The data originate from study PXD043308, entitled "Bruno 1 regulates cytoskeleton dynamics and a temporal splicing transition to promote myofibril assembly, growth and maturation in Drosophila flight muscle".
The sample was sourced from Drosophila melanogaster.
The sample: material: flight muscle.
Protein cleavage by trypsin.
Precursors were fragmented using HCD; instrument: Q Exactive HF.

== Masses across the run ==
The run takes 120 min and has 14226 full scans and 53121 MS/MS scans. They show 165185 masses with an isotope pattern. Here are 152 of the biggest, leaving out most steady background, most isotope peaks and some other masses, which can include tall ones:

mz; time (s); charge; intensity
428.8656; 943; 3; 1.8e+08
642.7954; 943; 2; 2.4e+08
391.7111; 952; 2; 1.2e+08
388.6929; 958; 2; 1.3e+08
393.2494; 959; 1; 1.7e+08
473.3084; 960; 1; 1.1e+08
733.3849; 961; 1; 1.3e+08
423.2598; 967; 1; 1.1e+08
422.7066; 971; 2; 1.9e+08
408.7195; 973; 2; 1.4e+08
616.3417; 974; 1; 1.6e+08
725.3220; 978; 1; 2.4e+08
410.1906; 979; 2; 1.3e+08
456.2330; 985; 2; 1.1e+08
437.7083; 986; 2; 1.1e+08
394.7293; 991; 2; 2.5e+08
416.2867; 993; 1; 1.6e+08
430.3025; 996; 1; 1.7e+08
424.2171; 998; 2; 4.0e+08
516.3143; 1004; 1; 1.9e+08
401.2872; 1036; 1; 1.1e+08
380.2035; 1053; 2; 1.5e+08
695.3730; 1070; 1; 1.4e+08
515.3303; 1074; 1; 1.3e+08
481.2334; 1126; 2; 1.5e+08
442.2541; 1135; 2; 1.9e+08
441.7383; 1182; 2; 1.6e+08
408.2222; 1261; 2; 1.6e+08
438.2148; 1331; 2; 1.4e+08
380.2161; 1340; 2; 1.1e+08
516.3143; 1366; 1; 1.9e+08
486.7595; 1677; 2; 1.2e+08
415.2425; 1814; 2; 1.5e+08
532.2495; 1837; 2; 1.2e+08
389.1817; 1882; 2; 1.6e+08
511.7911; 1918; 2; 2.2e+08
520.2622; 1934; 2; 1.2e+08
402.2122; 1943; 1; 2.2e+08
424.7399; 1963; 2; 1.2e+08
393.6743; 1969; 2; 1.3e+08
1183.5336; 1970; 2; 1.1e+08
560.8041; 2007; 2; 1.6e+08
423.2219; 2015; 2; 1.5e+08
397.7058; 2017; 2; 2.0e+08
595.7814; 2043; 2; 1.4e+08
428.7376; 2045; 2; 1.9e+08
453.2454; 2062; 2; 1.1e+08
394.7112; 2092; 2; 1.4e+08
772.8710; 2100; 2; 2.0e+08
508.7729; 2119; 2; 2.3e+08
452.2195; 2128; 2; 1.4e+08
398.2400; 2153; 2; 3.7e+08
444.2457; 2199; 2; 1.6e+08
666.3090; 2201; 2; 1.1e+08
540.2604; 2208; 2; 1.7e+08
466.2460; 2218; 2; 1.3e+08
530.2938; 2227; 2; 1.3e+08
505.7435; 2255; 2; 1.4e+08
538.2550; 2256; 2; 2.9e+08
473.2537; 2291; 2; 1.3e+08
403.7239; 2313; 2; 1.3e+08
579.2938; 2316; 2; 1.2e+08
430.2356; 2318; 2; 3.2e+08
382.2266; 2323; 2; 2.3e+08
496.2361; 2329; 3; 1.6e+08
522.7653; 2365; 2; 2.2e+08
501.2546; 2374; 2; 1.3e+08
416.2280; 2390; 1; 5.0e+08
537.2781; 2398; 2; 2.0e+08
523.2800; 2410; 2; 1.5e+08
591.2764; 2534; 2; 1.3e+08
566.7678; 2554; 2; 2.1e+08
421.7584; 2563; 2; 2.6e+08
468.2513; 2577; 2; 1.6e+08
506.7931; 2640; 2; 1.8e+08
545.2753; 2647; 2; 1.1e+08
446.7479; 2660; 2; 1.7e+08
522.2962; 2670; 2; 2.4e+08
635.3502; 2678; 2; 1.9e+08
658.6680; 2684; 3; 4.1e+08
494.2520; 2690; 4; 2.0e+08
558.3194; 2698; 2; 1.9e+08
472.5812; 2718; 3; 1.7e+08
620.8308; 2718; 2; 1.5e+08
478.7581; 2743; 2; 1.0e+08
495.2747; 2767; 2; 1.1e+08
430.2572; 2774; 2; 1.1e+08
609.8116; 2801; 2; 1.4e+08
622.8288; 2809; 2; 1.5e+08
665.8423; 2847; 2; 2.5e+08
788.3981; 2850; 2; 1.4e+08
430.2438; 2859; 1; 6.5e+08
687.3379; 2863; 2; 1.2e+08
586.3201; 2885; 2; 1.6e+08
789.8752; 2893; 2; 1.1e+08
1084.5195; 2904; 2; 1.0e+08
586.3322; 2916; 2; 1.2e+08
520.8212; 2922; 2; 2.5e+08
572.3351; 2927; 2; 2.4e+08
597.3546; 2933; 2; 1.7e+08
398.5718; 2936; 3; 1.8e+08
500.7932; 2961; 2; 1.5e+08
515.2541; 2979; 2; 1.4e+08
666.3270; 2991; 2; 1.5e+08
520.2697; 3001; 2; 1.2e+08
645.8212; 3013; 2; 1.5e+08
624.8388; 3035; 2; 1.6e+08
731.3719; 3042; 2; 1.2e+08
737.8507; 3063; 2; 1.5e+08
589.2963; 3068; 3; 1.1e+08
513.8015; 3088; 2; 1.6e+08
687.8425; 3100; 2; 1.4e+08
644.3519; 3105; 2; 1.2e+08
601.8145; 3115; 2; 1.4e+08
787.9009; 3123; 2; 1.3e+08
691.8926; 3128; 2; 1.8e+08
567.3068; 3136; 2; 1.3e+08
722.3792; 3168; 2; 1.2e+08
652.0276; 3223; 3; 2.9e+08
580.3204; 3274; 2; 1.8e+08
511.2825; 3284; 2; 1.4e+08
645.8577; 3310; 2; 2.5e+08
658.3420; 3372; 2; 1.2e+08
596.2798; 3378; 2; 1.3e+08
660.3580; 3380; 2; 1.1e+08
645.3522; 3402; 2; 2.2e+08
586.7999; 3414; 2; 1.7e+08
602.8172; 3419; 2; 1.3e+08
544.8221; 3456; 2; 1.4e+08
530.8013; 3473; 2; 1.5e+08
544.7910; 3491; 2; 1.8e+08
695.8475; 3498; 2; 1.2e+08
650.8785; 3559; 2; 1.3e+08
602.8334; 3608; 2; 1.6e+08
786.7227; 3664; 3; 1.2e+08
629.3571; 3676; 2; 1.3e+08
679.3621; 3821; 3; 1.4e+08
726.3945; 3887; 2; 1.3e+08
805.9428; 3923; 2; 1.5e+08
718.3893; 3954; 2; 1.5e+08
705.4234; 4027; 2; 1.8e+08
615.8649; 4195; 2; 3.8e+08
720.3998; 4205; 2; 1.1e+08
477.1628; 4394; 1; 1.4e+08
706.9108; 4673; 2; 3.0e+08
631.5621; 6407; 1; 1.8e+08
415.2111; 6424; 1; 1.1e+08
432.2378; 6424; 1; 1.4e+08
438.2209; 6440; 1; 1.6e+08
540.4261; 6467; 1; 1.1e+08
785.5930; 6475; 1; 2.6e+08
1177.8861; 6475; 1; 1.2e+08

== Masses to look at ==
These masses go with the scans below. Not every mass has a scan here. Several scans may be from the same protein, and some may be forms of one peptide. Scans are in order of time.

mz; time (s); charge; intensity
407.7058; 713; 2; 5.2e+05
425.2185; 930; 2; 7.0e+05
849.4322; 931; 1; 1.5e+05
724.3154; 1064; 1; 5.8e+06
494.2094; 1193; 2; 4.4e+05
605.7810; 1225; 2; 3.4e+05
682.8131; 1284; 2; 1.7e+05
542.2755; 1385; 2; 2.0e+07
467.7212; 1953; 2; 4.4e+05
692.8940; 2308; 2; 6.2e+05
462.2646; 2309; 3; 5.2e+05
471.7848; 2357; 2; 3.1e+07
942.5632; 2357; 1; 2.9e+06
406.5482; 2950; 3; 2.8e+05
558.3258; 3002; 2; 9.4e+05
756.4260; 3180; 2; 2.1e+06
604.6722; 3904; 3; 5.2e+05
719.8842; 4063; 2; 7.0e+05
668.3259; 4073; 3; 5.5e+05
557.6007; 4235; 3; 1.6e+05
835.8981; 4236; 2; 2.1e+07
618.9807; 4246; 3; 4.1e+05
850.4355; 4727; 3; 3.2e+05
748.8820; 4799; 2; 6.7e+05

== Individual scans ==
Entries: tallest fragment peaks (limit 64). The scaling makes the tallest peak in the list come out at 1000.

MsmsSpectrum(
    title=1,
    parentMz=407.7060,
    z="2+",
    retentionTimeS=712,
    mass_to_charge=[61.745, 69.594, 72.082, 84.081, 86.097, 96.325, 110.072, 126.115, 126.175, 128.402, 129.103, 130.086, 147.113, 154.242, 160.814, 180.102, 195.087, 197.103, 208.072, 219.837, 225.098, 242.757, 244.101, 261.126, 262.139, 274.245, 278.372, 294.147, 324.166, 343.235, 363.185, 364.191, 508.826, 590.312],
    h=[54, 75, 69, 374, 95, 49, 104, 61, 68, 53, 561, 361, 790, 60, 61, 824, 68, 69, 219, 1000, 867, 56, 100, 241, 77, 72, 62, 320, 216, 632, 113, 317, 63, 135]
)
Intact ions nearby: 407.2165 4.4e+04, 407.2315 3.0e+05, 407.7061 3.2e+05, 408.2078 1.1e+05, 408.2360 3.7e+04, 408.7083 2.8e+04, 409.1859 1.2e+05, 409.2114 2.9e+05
First choice: SHVQTDK
Est. probability: 0.99
Lower-ranked matches: nothing close
Marked peaks: 147.113 -> y1; 262.139 -> y2; 363.185 -> y3; 590.312 -> y5; 364.191 -> y6(2+); 225.098 -> b2; 324.166 -> b3; 129.103 -> y1-18; 130.086 -> y1-17; 197.103 -> a2; 72.082 -> Imm-V; 84.081 -> Imm-K-17; 110.072 -> Imm-H

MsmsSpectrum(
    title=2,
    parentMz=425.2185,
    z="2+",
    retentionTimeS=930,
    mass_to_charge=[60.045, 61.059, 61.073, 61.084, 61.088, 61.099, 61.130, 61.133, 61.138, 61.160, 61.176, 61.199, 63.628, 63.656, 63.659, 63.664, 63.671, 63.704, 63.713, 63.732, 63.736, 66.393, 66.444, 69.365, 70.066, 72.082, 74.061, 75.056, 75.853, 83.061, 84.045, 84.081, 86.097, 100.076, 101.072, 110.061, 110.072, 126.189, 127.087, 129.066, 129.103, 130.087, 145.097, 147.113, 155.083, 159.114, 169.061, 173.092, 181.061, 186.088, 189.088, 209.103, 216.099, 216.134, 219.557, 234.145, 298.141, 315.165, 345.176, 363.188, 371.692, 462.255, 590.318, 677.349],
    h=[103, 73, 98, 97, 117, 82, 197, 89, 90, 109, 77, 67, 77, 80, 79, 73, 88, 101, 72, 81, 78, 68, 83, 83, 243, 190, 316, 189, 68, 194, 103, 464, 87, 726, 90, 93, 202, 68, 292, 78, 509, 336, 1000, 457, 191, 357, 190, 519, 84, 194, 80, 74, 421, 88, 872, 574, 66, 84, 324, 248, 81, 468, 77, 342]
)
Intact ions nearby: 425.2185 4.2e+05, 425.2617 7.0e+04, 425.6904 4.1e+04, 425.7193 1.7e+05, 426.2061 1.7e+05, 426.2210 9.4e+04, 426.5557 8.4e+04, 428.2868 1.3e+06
First choice: ATSQVESK
Est. probability: 0.99
Lower-ranked matches: nothing close
Marked peaks: 147.113 -> y1; 234.145 -> y2; 363.188 -> y3; 462.255 -> y4; 590.318 -> y5; 677.349 -> y6; 173.092 -> b2; 129.103 -> y1-18; 130.087 -> y1-17; 216.134 -> y2-18; 345.176 -> y3-18; 155.083 -> b2-18; 145.097 -> a2; 315.165 -> int SQV; 60.045 -> Imm-S; 72.082 -> Imm-V; 74.061 -> Imm-T; 84.045 -> Imm-E-18; 84.081 -> Imm-K-17; 101.072 -> Imm-Q

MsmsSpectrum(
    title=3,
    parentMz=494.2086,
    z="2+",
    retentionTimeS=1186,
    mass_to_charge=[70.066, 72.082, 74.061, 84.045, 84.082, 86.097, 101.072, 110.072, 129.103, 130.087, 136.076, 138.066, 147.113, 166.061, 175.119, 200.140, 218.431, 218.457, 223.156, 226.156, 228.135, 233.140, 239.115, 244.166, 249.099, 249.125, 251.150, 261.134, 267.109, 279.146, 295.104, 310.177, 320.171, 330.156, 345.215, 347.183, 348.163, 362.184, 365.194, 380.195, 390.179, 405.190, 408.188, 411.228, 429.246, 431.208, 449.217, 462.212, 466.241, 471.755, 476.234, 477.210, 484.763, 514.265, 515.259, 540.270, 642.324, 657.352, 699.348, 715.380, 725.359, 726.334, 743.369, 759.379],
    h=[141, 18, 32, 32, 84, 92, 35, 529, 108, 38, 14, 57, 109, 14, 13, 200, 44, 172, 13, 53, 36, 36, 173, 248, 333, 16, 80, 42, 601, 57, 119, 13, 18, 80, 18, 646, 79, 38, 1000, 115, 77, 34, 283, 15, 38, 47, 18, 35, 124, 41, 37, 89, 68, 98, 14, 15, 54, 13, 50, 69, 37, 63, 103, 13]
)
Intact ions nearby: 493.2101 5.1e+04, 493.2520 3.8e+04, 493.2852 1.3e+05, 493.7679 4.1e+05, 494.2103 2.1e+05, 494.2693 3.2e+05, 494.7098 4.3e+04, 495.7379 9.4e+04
First choice: GGM(+15.99)DAETYK
Est. probability: 0.90
Lower-ranked matches: nothing close
Marked peaks: 147.113 -> y1; 310.177 -> y2; 411.228 -> y3; 540.270 -> y4; 726.334 -> y6; 129.103 -> y1-18; 130.087 -> y1-17; 462.212 -> precursor-64(2+); 74.061 -> Imm-T; 84.045 -> Imm-E-18; 84.082 -> Imm-K-17; 136.076 -> Imm-Y

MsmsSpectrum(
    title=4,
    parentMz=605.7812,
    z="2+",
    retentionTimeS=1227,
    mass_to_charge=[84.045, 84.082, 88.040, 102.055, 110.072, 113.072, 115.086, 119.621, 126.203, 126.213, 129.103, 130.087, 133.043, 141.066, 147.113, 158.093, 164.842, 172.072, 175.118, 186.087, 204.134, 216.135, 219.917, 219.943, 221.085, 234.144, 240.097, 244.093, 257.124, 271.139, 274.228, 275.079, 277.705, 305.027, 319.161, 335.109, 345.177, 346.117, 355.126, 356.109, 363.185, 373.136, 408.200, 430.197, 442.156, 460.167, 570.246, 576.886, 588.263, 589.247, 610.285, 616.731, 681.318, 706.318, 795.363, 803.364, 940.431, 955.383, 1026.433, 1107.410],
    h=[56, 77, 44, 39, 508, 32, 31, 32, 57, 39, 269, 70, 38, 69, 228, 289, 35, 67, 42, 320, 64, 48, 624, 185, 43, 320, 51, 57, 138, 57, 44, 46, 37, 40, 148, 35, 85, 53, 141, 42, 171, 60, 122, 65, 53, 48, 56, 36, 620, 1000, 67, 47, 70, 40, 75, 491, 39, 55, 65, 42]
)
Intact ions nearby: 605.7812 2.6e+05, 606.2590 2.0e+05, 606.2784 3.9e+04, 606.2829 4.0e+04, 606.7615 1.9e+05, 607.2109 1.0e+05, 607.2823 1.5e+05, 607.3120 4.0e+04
First choice: NGVHPSHFC(+57.02)R
Est. probability: 0.98
Lower-ranked matches: nothing close
Marked peaks: 175.118 -> y1; 706.318 -> y5; 803.364 -> y6; 940.431 -> y7; 172.072 -> b2; 271.139 -> b3; 408.200 -> b4; 158.093 -> y1-17; 430.197 -> b8-17(2+); 110.072 -> Imm-H; 133.043 -> Imm-C(cam)

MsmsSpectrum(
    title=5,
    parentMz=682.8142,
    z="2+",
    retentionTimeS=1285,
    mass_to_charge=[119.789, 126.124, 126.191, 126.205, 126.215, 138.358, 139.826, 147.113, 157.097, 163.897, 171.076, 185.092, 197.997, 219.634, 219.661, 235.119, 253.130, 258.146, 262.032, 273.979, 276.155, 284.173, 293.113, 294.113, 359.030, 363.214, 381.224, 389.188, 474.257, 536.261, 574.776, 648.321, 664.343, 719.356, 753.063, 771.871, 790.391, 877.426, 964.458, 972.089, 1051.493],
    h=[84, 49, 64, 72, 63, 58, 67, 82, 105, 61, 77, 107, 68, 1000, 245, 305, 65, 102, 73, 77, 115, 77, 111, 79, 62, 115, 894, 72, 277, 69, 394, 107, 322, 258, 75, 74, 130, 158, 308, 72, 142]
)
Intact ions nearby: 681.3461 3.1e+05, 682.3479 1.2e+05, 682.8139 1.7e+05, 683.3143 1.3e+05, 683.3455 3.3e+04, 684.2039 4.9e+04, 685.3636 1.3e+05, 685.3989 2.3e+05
First choice: ESPSSSAASSPTEK
Est. probability: 0.99
Lower-ranked matches: nothing close
Marked peaks: 147.113 -> y1; 276.155 -> y2; 474.257 -> y4; 648.321 -> y6; 719.356 -> y7; 790.391 -> y8; 877.426 -> y9; 964.458 -> y10; 1051.493 -> y11; 574.776 -> y12(2+); 258.146 -> y2-18

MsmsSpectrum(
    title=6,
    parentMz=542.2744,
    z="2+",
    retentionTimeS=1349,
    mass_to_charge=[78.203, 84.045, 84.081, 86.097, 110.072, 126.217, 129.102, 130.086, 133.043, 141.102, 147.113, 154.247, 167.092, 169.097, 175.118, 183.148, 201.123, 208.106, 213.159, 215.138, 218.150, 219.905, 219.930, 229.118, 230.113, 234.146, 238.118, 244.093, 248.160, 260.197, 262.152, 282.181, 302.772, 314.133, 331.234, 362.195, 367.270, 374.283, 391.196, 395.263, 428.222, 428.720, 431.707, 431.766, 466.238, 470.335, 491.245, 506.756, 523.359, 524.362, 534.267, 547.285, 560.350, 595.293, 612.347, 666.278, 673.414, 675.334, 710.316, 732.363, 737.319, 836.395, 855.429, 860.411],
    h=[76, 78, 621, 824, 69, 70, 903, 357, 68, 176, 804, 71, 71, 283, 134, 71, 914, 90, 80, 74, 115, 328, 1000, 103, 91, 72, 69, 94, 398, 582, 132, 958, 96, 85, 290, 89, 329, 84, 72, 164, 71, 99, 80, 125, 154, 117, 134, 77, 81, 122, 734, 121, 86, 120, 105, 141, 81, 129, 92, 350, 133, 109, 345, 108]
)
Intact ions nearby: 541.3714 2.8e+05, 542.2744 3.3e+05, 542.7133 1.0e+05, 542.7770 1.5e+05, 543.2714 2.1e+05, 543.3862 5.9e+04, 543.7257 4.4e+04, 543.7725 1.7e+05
First choice: DIDQH(+57.02)AVTK
Est. probability: 0.75
Lower-ranked matches: something unlisted 0.25
Marked peaks: 147.113 -> y1; 248.160 -> y2; 612.347 -> y5; 855.429 -> y7; 428.222 -> y7(2+); 229.118 -> b2; 666.278 -> b5; 737.319 -> b6; 836.395 -> b7; 129.102 -> y1-18; 130.086 -> y1-17; 362.195 -> y6-17(2+); 201.123 -> a2; 466.238 -> int H(+57.02)AVT; 84.045 -> Imm-Q-17; 84.081 -> Imm-K-17; 86.097 -> Imm-L/I; 110.072 -> Imm-H

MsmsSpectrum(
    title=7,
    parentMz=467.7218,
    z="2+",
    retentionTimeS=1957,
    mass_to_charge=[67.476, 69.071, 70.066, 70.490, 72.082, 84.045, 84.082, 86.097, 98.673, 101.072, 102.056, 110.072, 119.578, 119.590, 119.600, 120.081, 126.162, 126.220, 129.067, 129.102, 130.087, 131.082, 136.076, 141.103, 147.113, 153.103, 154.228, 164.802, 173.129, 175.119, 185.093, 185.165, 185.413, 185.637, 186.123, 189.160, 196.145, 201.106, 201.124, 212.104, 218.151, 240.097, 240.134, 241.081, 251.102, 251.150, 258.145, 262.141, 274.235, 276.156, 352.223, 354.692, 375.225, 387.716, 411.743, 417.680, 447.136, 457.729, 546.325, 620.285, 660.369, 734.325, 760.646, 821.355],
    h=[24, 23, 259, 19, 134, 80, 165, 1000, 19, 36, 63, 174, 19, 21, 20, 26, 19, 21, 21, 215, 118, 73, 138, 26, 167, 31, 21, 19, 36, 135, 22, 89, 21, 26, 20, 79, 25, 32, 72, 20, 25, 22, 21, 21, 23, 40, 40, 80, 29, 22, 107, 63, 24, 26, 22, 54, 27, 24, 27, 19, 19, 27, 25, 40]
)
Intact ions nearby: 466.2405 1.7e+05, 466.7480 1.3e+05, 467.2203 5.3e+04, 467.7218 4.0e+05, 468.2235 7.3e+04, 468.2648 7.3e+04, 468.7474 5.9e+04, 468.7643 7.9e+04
First choice: ISDEDIDK
Est. probability: 0.98
Lower-ranked matches: nothing close
Marked peaks: 147.113 -> y1; 262.141 -> y2; 375.225 -> y3; 734.325 -> y6; 821.355 -> y7; 201.124 -> b2; 129.102 -> y1-18; 130.087 -> y1-17; 173.129 -> a2; 447.136 -> int SDED; 84.045 -> Imm-E-18; 84.082 -> Imm-K-17; 86.097 -> Imm-L/I; 102.056 -> Imm-E

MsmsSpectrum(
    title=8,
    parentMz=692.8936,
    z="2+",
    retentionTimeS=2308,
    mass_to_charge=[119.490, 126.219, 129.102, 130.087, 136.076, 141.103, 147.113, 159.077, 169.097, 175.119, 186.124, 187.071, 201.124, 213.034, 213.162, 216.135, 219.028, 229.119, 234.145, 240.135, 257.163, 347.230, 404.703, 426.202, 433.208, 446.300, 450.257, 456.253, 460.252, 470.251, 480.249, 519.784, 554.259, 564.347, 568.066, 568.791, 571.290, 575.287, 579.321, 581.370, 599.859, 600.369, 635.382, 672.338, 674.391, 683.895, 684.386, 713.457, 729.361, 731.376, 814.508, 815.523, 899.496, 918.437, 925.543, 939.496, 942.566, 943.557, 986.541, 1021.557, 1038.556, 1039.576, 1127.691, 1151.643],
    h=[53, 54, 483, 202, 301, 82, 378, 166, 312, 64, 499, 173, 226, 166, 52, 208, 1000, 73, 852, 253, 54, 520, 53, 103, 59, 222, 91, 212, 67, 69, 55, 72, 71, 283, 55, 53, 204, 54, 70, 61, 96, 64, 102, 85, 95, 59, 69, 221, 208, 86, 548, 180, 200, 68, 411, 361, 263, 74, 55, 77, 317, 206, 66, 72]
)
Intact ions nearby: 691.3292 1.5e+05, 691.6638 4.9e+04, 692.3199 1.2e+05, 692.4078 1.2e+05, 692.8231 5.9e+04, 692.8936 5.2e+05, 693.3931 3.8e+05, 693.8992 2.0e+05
First choice: DAAK(+57.02)QTGPIVISK
Est. probability: 0.90
Lower-ranked matches: nothing close
Marked peaks: 147.113 -> y1; 234.145 -> y2; 347.230 -> y3; 446.300 -> y4; 713.457 -> y7; 814.508 -> y8; 942.566 -> y9; 1127.691 -> y10; 564.347 -> y10(2+); 599.859 -> y11(2+); 635.382 -> y12(2+); 187.071 -> b2; 571.290 -> b5; 672.338 -> b6; 729.361 -> b7; 939.496 -> b9; 470.251 -> b9(2+); 1038.556 -> b10; 519.784 -> b10(2+); 1151.643 -> b11; 129.102 -> y1-18; 130.087 -> y1-17; 216.135 -> y2-18; 925.543 -> y9-17; 426.202 -> b4-17; 554.259 -> b5-17; 404.703 -> b8-18(2+); 159.077 -> a2; 683.895 -> precursor-18(2+); 684.386 -> precursor-17(2+); 201.124 -> int IS; 213.162 -> int IV; 257.163 -> int AK(+57.02)

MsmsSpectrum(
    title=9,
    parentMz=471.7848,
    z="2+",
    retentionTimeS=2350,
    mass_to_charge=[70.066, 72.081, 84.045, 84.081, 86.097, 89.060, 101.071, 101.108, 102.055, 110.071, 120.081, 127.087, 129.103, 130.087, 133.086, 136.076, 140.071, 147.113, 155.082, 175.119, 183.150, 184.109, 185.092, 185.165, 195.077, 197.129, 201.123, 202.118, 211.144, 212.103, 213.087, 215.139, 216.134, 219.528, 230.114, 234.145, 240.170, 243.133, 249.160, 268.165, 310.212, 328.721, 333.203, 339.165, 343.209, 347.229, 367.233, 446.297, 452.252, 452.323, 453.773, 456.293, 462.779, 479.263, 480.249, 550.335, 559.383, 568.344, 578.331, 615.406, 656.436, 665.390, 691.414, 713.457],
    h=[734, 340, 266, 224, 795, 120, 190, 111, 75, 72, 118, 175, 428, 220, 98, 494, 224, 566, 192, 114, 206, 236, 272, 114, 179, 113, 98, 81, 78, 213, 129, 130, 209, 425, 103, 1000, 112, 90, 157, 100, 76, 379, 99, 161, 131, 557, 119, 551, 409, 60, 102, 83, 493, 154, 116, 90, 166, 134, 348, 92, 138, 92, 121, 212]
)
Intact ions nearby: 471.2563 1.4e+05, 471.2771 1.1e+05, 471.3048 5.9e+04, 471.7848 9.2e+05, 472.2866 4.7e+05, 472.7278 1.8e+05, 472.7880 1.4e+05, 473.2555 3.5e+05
Compared with scan 8, the neutral mass is about 442.22 Da lighter. Shared peaks include scan 8's y1, y2, y3, y4 and y7. Moved by the same mass: that scan's b6 to 230.114 (b2 here).
First choice: QTGPIVISK
Est. probability: 0.99
Lower-ranked matches: nothing close
Marked peaks: 147.113 -> y1; 234.145 -> y2; 347.229 -> y3; 446.297 -> y4; 559.383 -> y5; 656.436 -> y6; 328.721 -> y6(2+); 713.457 -> y7; 230.114 -> b2; 129.103 -> y1-18; 130.087 -> y1-17; 216.134 -> y2-18; 215.139 -> y4-17(2+); 212.103 -> b2-18; 213.087 -> b2-17; 479.263 -> b5-18; 480.249 -> b5-17; 578.331 -> b6-18; 691.414 -> b7-18; 101.071 -> a1; 202.118 -> a2; 462.779 -> precursor-18(2+); 127.087 -> int GP-28; 155.082 -> int GP; 183.150 -> int PI-28; 201.123 -> int IS; 211.144 -> int PI; 268.165 -> int GPI; 310.212 -> int PIV; 367.233 -> int GPIV; 70.066 -> Imm-P; 72.081 -> Imm-V; 84.045 -> Imm-Q-17; 84.081 -> Imm-K-17; 86.097 -> Imm-L/I; 101.108 -> Imm-K

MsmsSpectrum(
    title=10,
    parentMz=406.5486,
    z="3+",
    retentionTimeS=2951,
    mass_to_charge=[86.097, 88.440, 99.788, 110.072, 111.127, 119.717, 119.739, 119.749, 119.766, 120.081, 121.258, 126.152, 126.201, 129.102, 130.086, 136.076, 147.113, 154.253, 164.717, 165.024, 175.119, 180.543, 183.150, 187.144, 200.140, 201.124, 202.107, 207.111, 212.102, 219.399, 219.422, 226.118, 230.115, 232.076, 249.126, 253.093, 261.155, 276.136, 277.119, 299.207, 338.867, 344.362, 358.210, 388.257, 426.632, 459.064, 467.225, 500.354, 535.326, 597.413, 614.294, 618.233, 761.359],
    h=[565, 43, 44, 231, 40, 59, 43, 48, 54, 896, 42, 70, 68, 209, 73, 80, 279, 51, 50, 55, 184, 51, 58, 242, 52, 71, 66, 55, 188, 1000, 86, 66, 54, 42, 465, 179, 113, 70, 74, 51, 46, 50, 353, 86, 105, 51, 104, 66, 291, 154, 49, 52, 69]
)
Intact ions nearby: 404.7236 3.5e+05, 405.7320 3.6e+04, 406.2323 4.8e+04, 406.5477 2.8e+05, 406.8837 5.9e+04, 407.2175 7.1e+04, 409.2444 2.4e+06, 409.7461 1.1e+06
First choice: TIHDFFVPNK
Est. probability: 0.99
Lower-ranked matches: nothing close
Marked peaks: 147.113 -> y1; 261.155 -> y2; 358.210 -> y3; 467.225 -> b4; 614.294 -> b5; 761.359 -> b6; 129.102 -> y1-18; 130.086 -> y1-17; 187.144 -> a2; 86.097 -> Imm-L/I; 110.072 -> Imm-H; 120.081 -> Imm-F

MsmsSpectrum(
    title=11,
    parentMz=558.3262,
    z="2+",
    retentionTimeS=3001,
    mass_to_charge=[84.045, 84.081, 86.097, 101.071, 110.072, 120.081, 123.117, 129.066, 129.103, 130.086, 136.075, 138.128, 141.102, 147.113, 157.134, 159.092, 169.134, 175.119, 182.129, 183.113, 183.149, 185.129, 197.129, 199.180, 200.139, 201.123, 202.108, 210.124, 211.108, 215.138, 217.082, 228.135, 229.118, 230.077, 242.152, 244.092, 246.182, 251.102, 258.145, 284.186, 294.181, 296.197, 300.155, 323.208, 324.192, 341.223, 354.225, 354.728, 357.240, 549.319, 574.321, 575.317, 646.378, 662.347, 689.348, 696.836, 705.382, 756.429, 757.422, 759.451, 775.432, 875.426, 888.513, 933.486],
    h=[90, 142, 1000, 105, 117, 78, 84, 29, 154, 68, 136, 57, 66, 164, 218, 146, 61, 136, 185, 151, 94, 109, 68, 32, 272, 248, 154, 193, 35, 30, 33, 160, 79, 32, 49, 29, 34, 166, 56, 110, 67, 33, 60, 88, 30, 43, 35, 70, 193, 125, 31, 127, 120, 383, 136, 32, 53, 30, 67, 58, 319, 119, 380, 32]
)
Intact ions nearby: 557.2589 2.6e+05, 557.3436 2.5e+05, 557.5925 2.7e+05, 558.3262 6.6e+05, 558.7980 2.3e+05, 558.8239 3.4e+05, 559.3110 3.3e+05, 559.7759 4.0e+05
First choice: QVILSSALER
Est. probability: 0.99
Lower-ranked matches: nothing close
Marked peaks: 175.119 -> y1; 575.317 -> y5; 662.347 -> y6; 775.432 -> y7; 888.513 -> y8; 228.135 -> b2; 341.223 -> b3; 757.422 -> y7-18; 210.124 -> b2-18; 211.108 -> b2-17; 323.208 -> b3-18; 324.192 -> b3-17; 101.071 -> a1; 200.139 -> a2; 549.319 -> precursor-18(2+); 157.134 -> int AL-28; 183.113 -> int LS-18; 185.129 -> int AL; 201.123 -> int LS; 84.045 -> Imm-E-18; 86.097 -> Imm-L/I

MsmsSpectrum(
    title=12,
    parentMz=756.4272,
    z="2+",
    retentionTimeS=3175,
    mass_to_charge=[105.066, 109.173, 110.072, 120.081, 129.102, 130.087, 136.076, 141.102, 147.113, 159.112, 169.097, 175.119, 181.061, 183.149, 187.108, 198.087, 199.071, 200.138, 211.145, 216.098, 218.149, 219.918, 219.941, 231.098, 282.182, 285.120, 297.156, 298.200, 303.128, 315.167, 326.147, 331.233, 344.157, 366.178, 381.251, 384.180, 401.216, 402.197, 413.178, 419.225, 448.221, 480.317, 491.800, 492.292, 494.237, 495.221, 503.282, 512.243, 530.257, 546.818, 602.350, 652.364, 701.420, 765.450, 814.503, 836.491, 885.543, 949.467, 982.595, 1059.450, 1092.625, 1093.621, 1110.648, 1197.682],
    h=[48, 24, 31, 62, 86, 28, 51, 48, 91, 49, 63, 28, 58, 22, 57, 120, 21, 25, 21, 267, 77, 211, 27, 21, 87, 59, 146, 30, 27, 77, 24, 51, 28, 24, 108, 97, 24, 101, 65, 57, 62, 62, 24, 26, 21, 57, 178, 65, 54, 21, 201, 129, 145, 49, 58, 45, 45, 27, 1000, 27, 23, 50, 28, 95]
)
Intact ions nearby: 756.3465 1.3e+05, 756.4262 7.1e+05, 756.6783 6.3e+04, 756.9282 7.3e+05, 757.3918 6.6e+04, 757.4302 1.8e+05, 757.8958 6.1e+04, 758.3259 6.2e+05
First choice: VSQSQPALVVGDIAK
Est. probability: 0.99
Lower-ranked matches: nothing close
Marked peaks: 147.113 -> y1; 218.149 -> y2; 331.233 -> y3; 503.282 -> y5; 602.350 -> y6; 701.420 -> y7; 814.503 -> y8; 885.543 -> y9; 982.595 -> y10; 491.800 -> y10(2+); 1110.648 -> y11; 1197.682 -> y12; 187.108 -> b2; 315.167 -> b3; 402.197 -> b4; 530.257 -> b5; 129.102 -> y1-18; 130.087 -> y1-17; 200.138 -> y2-18; 1093.621 -> y11-17; 546.818 -> y11-18(2+); 169.097 -> b2-18; 297.156 -> b3-18; 512.243 -> b5-18; 159.112 -> a2; 198.087 -> int SQ-18; 216.098 -> int SQ; 282.182 -> int PAL; 285.120 -> int SQS-18; 303.128 -> int SQS; 326.147 -> int QSQ-18; 344.157 -> int QSQ; 381.251 -> int PALV; 480.317 -> int PALVV

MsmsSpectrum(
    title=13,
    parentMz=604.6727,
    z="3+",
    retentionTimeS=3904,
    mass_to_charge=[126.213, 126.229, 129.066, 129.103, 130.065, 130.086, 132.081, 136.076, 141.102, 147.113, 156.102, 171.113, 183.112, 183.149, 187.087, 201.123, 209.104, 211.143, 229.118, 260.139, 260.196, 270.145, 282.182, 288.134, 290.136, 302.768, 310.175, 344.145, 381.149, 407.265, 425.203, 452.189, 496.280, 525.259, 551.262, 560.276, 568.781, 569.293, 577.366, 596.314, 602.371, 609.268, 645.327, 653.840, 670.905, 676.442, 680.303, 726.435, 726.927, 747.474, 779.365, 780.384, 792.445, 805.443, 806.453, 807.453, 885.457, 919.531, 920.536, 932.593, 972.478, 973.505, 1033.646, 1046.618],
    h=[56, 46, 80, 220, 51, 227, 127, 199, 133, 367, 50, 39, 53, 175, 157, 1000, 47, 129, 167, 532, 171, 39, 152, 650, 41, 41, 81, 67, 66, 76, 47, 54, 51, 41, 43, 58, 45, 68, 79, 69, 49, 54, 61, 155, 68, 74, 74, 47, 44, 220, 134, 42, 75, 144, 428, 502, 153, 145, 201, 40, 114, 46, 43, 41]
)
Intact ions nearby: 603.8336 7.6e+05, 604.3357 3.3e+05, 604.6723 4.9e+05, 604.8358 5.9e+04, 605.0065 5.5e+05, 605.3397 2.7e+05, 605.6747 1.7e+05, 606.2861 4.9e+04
First choice: DIDQHAVTK(+57.02)AVAVFLK
Est. probability: 0.90
Lower-ranked matches: nothing close
Marked peaks: 147.113 -> y1; 260.196 -> y2; 407.265 -> y3; 577.366 -> y5; 676.442 -> y6; 747.474 -> y7; 932.593 -> y8; 1033.646 -> y9; 602.371 -> y11(2+); 670.905 -> y12(2+); 792.445 -> y14(2+); 229.118 -> b2; 344.145 -> b3; 609.268 -> b5; 680.303 -> b6; 779.365 -> b7; 568.781 -> b10(2+); 653.840 -> b12(2+); 129.103 -> y1-18; 130.086 -> y1-17; 560.276 -> b10-17(2+); 645.327 -> b12-17(2+); 201.123 -> a2; 381.149 -> int DQH; 452.189 -> int DQHA

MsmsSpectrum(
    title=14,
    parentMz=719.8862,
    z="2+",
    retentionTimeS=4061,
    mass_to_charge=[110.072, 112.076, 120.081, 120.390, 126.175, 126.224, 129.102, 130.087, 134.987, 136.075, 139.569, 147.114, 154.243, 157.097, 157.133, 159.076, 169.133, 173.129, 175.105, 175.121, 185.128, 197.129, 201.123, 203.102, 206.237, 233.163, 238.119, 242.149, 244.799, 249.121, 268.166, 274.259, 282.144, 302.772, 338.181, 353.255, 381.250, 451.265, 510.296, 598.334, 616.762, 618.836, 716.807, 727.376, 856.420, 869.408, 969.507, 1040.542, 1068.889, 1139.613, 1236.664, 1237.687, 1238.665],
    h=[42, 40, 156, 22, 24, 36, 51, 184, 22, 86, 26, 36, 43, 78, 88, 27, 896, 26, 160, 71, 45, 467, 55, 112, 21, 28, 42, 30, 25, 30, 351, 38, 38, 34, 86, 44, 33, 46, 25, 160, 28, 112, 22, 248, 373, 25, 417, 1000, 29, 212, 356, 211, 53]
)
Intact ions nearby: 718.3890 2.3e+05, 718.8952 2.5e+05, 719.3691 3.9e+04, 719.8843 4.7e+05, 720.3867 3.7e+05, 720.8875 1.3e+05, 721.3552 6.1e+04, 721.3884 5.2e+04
First choice: TTPVALEEFIYR
Est. probability: 0.99
Lower-ranked matches: nothing close
Marked peaks: 175.121 -> y1; 338.181 -> y2; 451.265 -> y3; 598.334 -> y4; 727.376 -> y5; 856.420 -> y6; 969.507 -> y7; 1040.542 -> y8; 1139.613 -> y9; 1236.664 -> y10; 618.836 -> y10(2+); 203.102 -> b2; 282.144 -> b3-18; 175.105 -> a2; 157.133 -> int AL-28; 169.133 -> int PV-28; 185.128 -> int AL; 197.129 -> int PV; 268.166 -> int PVA; 381.250 -> int PVAL; 510.296 -> int PVALE; 120.081 -> Imm-F; 136.075 -> Imm-Y

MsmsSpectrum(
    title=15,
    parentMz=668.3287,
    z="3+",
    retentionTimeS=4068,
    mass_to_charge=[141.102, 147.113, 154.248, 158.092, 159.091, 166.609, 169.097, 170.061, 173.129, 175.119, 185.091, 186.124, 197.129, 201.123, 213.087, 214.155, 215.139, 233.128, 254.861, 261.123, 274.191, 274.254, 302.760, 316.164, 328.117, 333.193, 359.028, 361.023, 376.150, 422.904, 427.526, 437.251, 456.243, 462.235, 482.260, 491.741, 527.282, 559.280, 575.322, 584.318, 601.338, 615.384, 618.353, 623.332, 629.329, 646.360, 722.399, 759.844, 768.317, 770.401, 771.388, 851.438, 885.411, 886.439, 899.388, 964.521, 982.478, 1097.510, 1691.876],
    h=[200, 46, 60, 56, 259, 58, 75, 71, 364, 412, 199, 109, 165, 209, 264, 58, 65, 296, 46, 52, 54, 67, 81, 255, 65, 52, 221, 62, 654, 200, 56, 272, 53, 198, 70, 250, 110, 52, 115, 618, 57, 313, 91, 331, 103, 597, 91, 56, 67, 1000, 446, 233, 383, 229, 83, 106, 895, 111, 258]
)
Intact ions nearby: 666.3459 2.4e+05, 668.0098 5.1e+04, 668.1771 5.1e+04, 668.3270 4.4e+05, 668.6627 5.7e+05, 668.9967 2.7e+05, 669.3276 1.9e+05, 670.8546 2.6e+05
First choice: (+57.02)-FKELAPYDPDWFYVR
Est. probability: 0.40
Lower-ranked matches: FK(+57.02)ELAPYDPDWFYVR 0.35; something unlisted 0.25
Marked peaks for the leading candidate: 175.119 -> y1; 274.191 -> y2; 437.251 -> y3; 584.318 -> y4; 770.401 -> y5; 885.411 -> y6; 982.478 -> y7; 491.741 -> y7(2+); 1097.510 -> y8; 771.388 -> y12(2+); 333.193 -> b2; 462.235 -> b3; 575.322 -> b4; 646.360 -> b5; 158.092 -> y1-17; 316.164 -> b2-17; 629.329 -> b5-17; 141.102 -> int AP-28; 169.097 -> int AP; 185.091 -> int DP-28; 213.087 -> int DP; 233.128 -> int PY-28; 261.123 -> int PY; 328.117 -> int DPD; 376.150 -> int PYD; 159.091 -> Imm-W

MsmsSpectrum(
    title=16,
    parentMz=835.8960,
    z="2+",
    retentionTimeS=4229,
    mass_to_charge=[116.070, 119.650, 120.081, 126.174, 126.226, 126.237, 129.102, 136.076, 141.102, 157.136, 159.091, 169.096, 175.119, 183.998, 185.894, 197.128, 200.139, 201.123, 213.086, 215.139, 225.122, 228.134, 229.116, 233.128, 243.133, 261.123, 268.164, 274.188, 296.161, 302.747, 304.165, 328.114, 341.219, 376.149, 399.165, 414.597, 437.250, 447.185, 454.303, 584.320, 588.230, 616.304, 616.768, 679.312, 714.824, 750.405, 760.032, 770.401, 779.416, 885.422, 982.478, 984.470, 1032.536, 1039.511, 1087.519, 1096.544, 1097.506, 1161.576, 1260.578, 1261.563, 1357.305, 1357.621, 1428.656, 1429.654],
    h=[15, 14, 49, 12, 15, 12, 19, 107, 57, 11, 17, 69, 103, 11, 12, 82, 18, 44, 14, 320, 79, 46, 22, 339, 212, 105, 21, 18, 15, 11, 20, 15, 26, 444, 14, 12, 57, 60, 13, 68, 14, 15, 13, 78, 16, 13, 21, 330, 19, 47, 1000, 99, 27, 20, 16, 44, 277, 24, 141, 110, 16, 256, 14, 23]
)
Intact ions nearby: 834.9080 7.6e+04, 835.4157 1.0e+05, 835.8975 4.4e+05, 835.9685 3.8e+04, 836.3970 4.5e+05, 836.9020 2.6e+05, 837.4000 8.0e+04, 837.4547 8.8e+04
First choice: ELAPYDPDWFYVR
Est. probability: 0.99
Lower-ranked matches: nothing close
Marked peaks: 175.119 -> y1; 274.188 -> y2; 437.250 -> y3; 584.320 -> y4; 770.401 -> y5; 885.422 -> y6; 982.478 -> y7; 1097.506 -> y8; 1260.578 -> y9; 1357.621 -> y10; 679.312 -> y10(2+); 1428.656 -> y11; 714.824 -> y11(2+); 243.133 -> b2; 225.122 -> b2-18; 296.161 -> b3-18; 215.139 -> a2; 141.102 -> int AP-28; 169.096 -> int AP; 213.086 -> int DP; 233.128 -> int PY-28; 261.123 -> int PY; 328.114 -> int DPD; 376.149 -> int PYD; 399.165 -> int PDW; 447.185 -> int APYD; 588.230 -> int PYDPD; 120.081 -> Imm-F; 136.076 -> Imm-Y; 159.091 -> Imm-W; 1429.654 -> y11 isotope

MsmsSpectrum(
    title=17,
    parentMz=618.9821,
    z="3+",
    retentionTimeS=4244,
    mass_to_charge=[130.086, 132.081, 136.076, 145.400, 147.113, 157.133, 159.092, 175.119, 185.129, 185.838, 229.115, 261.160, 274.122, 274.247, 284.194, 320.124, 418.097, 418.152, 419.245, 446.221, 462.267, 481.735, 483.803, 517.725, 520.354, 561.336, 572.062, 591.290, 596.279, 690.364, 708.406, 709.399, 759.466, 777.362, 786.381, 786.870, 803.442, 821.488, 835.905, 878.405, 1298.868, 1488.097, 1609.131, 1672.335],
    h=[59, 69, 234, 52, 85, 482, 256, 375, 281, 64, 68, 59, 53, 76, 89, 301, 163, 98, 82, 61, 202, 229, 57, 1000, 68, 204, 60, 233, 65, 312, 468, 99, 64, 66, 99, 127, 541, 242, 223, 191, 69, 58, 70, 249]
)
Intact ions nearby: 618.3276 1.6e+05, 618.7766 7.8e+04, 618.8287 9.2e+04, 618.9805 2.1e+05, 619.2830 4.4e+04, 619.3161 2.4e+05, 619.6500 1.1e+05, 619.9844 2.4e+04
First choice: no confident match

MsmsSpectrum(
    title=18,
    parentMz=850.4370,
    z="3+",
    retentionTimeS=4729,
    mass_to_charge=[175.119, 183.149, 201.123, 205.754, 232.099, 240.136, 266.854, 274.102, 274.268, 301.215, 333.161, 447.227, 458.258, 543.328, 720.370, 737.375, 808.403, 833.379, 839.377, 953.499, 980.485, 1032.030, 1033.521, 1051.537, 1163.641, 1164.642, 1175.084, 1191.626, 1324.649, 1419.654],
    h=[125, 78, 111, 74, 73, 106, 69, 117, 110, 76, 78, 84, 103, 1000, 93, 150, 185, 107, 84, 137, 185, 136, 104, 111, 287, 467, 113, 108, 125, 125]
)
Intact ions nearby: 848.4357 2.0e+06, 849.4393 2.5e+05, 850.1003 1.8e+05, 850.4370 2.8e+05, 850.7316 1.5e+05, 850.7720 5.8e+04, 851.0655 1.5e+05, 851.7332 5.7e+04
First choice: no reliable match

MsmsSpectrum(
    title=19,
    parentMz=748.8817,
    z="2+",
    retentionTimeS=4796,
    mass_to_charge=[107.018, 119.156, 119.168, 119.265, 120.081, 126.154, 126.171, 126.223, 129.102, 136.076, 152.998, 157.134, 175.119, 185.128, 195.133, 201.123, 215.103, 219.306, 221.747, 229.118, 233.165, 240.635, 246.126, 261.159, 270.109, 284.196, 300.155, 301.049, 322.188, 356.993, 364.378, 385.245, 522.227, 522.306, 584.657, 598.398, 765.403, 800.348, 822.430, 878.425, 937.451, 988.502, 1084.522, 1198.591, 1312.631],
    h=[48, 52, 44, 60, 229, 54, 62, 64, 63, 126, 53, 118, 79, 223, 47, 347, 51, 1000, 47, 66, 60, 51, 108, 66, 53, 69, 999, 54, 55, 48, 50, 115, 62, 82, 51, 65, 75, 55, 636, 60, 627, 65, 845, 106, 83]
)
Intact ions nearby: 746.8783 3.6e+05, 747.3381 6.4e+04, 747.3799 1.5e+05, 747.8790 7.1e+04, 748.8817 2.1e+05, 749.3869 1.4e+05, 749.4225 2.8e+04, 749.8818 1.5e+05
First choice: LADIFDGGWSIFR
Est. probability: 0.99
Lower-ranked matches: nothing close
Marked peaks: 175.119 -> y1; 322.188 -> y2; 522.306 -> y4; 765.403 -> y6; 822.430 -> y7; 937.451 -> y8; 1084.522 -> y9; 1312.631 -> y11; 185.128 -> b2; 300.155 -> b3; 157.134 -> a2; 201.123 -> int SI; 229.118 -> int DI; 233.165 -> int IF-28; 261.159 -> int IF; 120.081 -> Imm-F

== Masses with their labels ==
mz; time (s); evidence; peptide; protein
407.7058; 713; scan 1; SHVQTDK; spag
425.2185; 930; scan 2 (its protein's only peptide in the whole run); ATSQVESK; Kdsr (rests on one peptide)
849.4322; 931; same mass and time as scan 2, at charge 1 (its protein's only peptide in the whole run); ATSQVESK; Kdsr (rests on one peptide)
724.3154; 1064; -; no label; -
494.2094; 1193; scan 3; GGM(+15.99)DAETYK; RH24570p (Q8IGG7)
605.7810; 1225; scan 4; NGVHPSHFC(+57.02)R; RpS19a
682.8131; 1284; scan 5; ESPSSSAASSPTEK; spag
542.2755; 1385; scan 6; DIDQH(+57.02)AVTK (uncertain); RpS19a, if the peptide is right
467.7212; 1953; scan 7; ISDEDIDK; spag
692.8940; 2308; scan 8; DAAK(+57.02)QTGPIVISK; RpS19a
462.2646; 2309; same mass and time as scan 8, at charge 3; DAAK(+57.02)QTGPIVISK; RpS19a
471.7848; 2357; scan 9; QTGPIVISK; RpS19a
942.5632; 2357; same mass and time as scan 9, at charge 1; QTGPIVISK; RpS19a
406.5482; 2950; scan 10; TIHDFFVPNK; spag
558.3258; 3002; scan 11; QVILSSALER; SmydA-2
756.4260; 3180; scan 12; VSQSQPALVVGDIAK; RH24570p (Q8IGG7)
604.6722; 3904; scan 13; DIDQHAVTK(+57.02)AVAVFLK; RpS19a
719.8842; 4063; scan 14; TTPVALEEFIYR; SmydA-2
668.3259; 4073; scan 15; (+57.02)-FKELAPYDPDWFYVR (only a guess); RpS19a, if the peptide is right
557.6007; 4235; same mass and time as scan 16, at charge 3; ELAPYDPDWFYVR; RpS19a
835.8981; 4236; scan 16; ELAPYDPDWFYVR; RpS19a
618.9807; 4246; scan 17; no label; -
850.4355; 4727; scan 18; no label; -
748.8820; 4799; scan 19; LADIFDGGWSIFR; SmydA-2

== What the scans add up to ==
- Scans 1, 5, 7 and 10: 4 peptides of RNA polymerase II-associated protein 3 (spag, Q9V3E9). These scans cover residues 58-64, 68-81, 270-277 and 465-474 of its 534 residues.
- Scans 3 and 12: 2 peptides of RH24570p (CG2907, Q8IGG7). These scans cover residues 65-79 and 208-216 of its 269 residues.
- Scans 4, 8, 9, 13 and 16: 5 peptides of Small ribosomal subunit protein eS19A (RpS19a, P39018). These scans cover residues 8-23, 44-56, 85-94 and 144-156 of its 156 residues. Scans 6 and 15 may belong here too.
- Scans 11, 14 and 19: 3 peptides of SET and MYND domain containing, arthropod-specific, member 2 (SmydA-2, Q9VVV8). These scans cover residues 384-395, 447-459 and 515-524 of its 530 residues.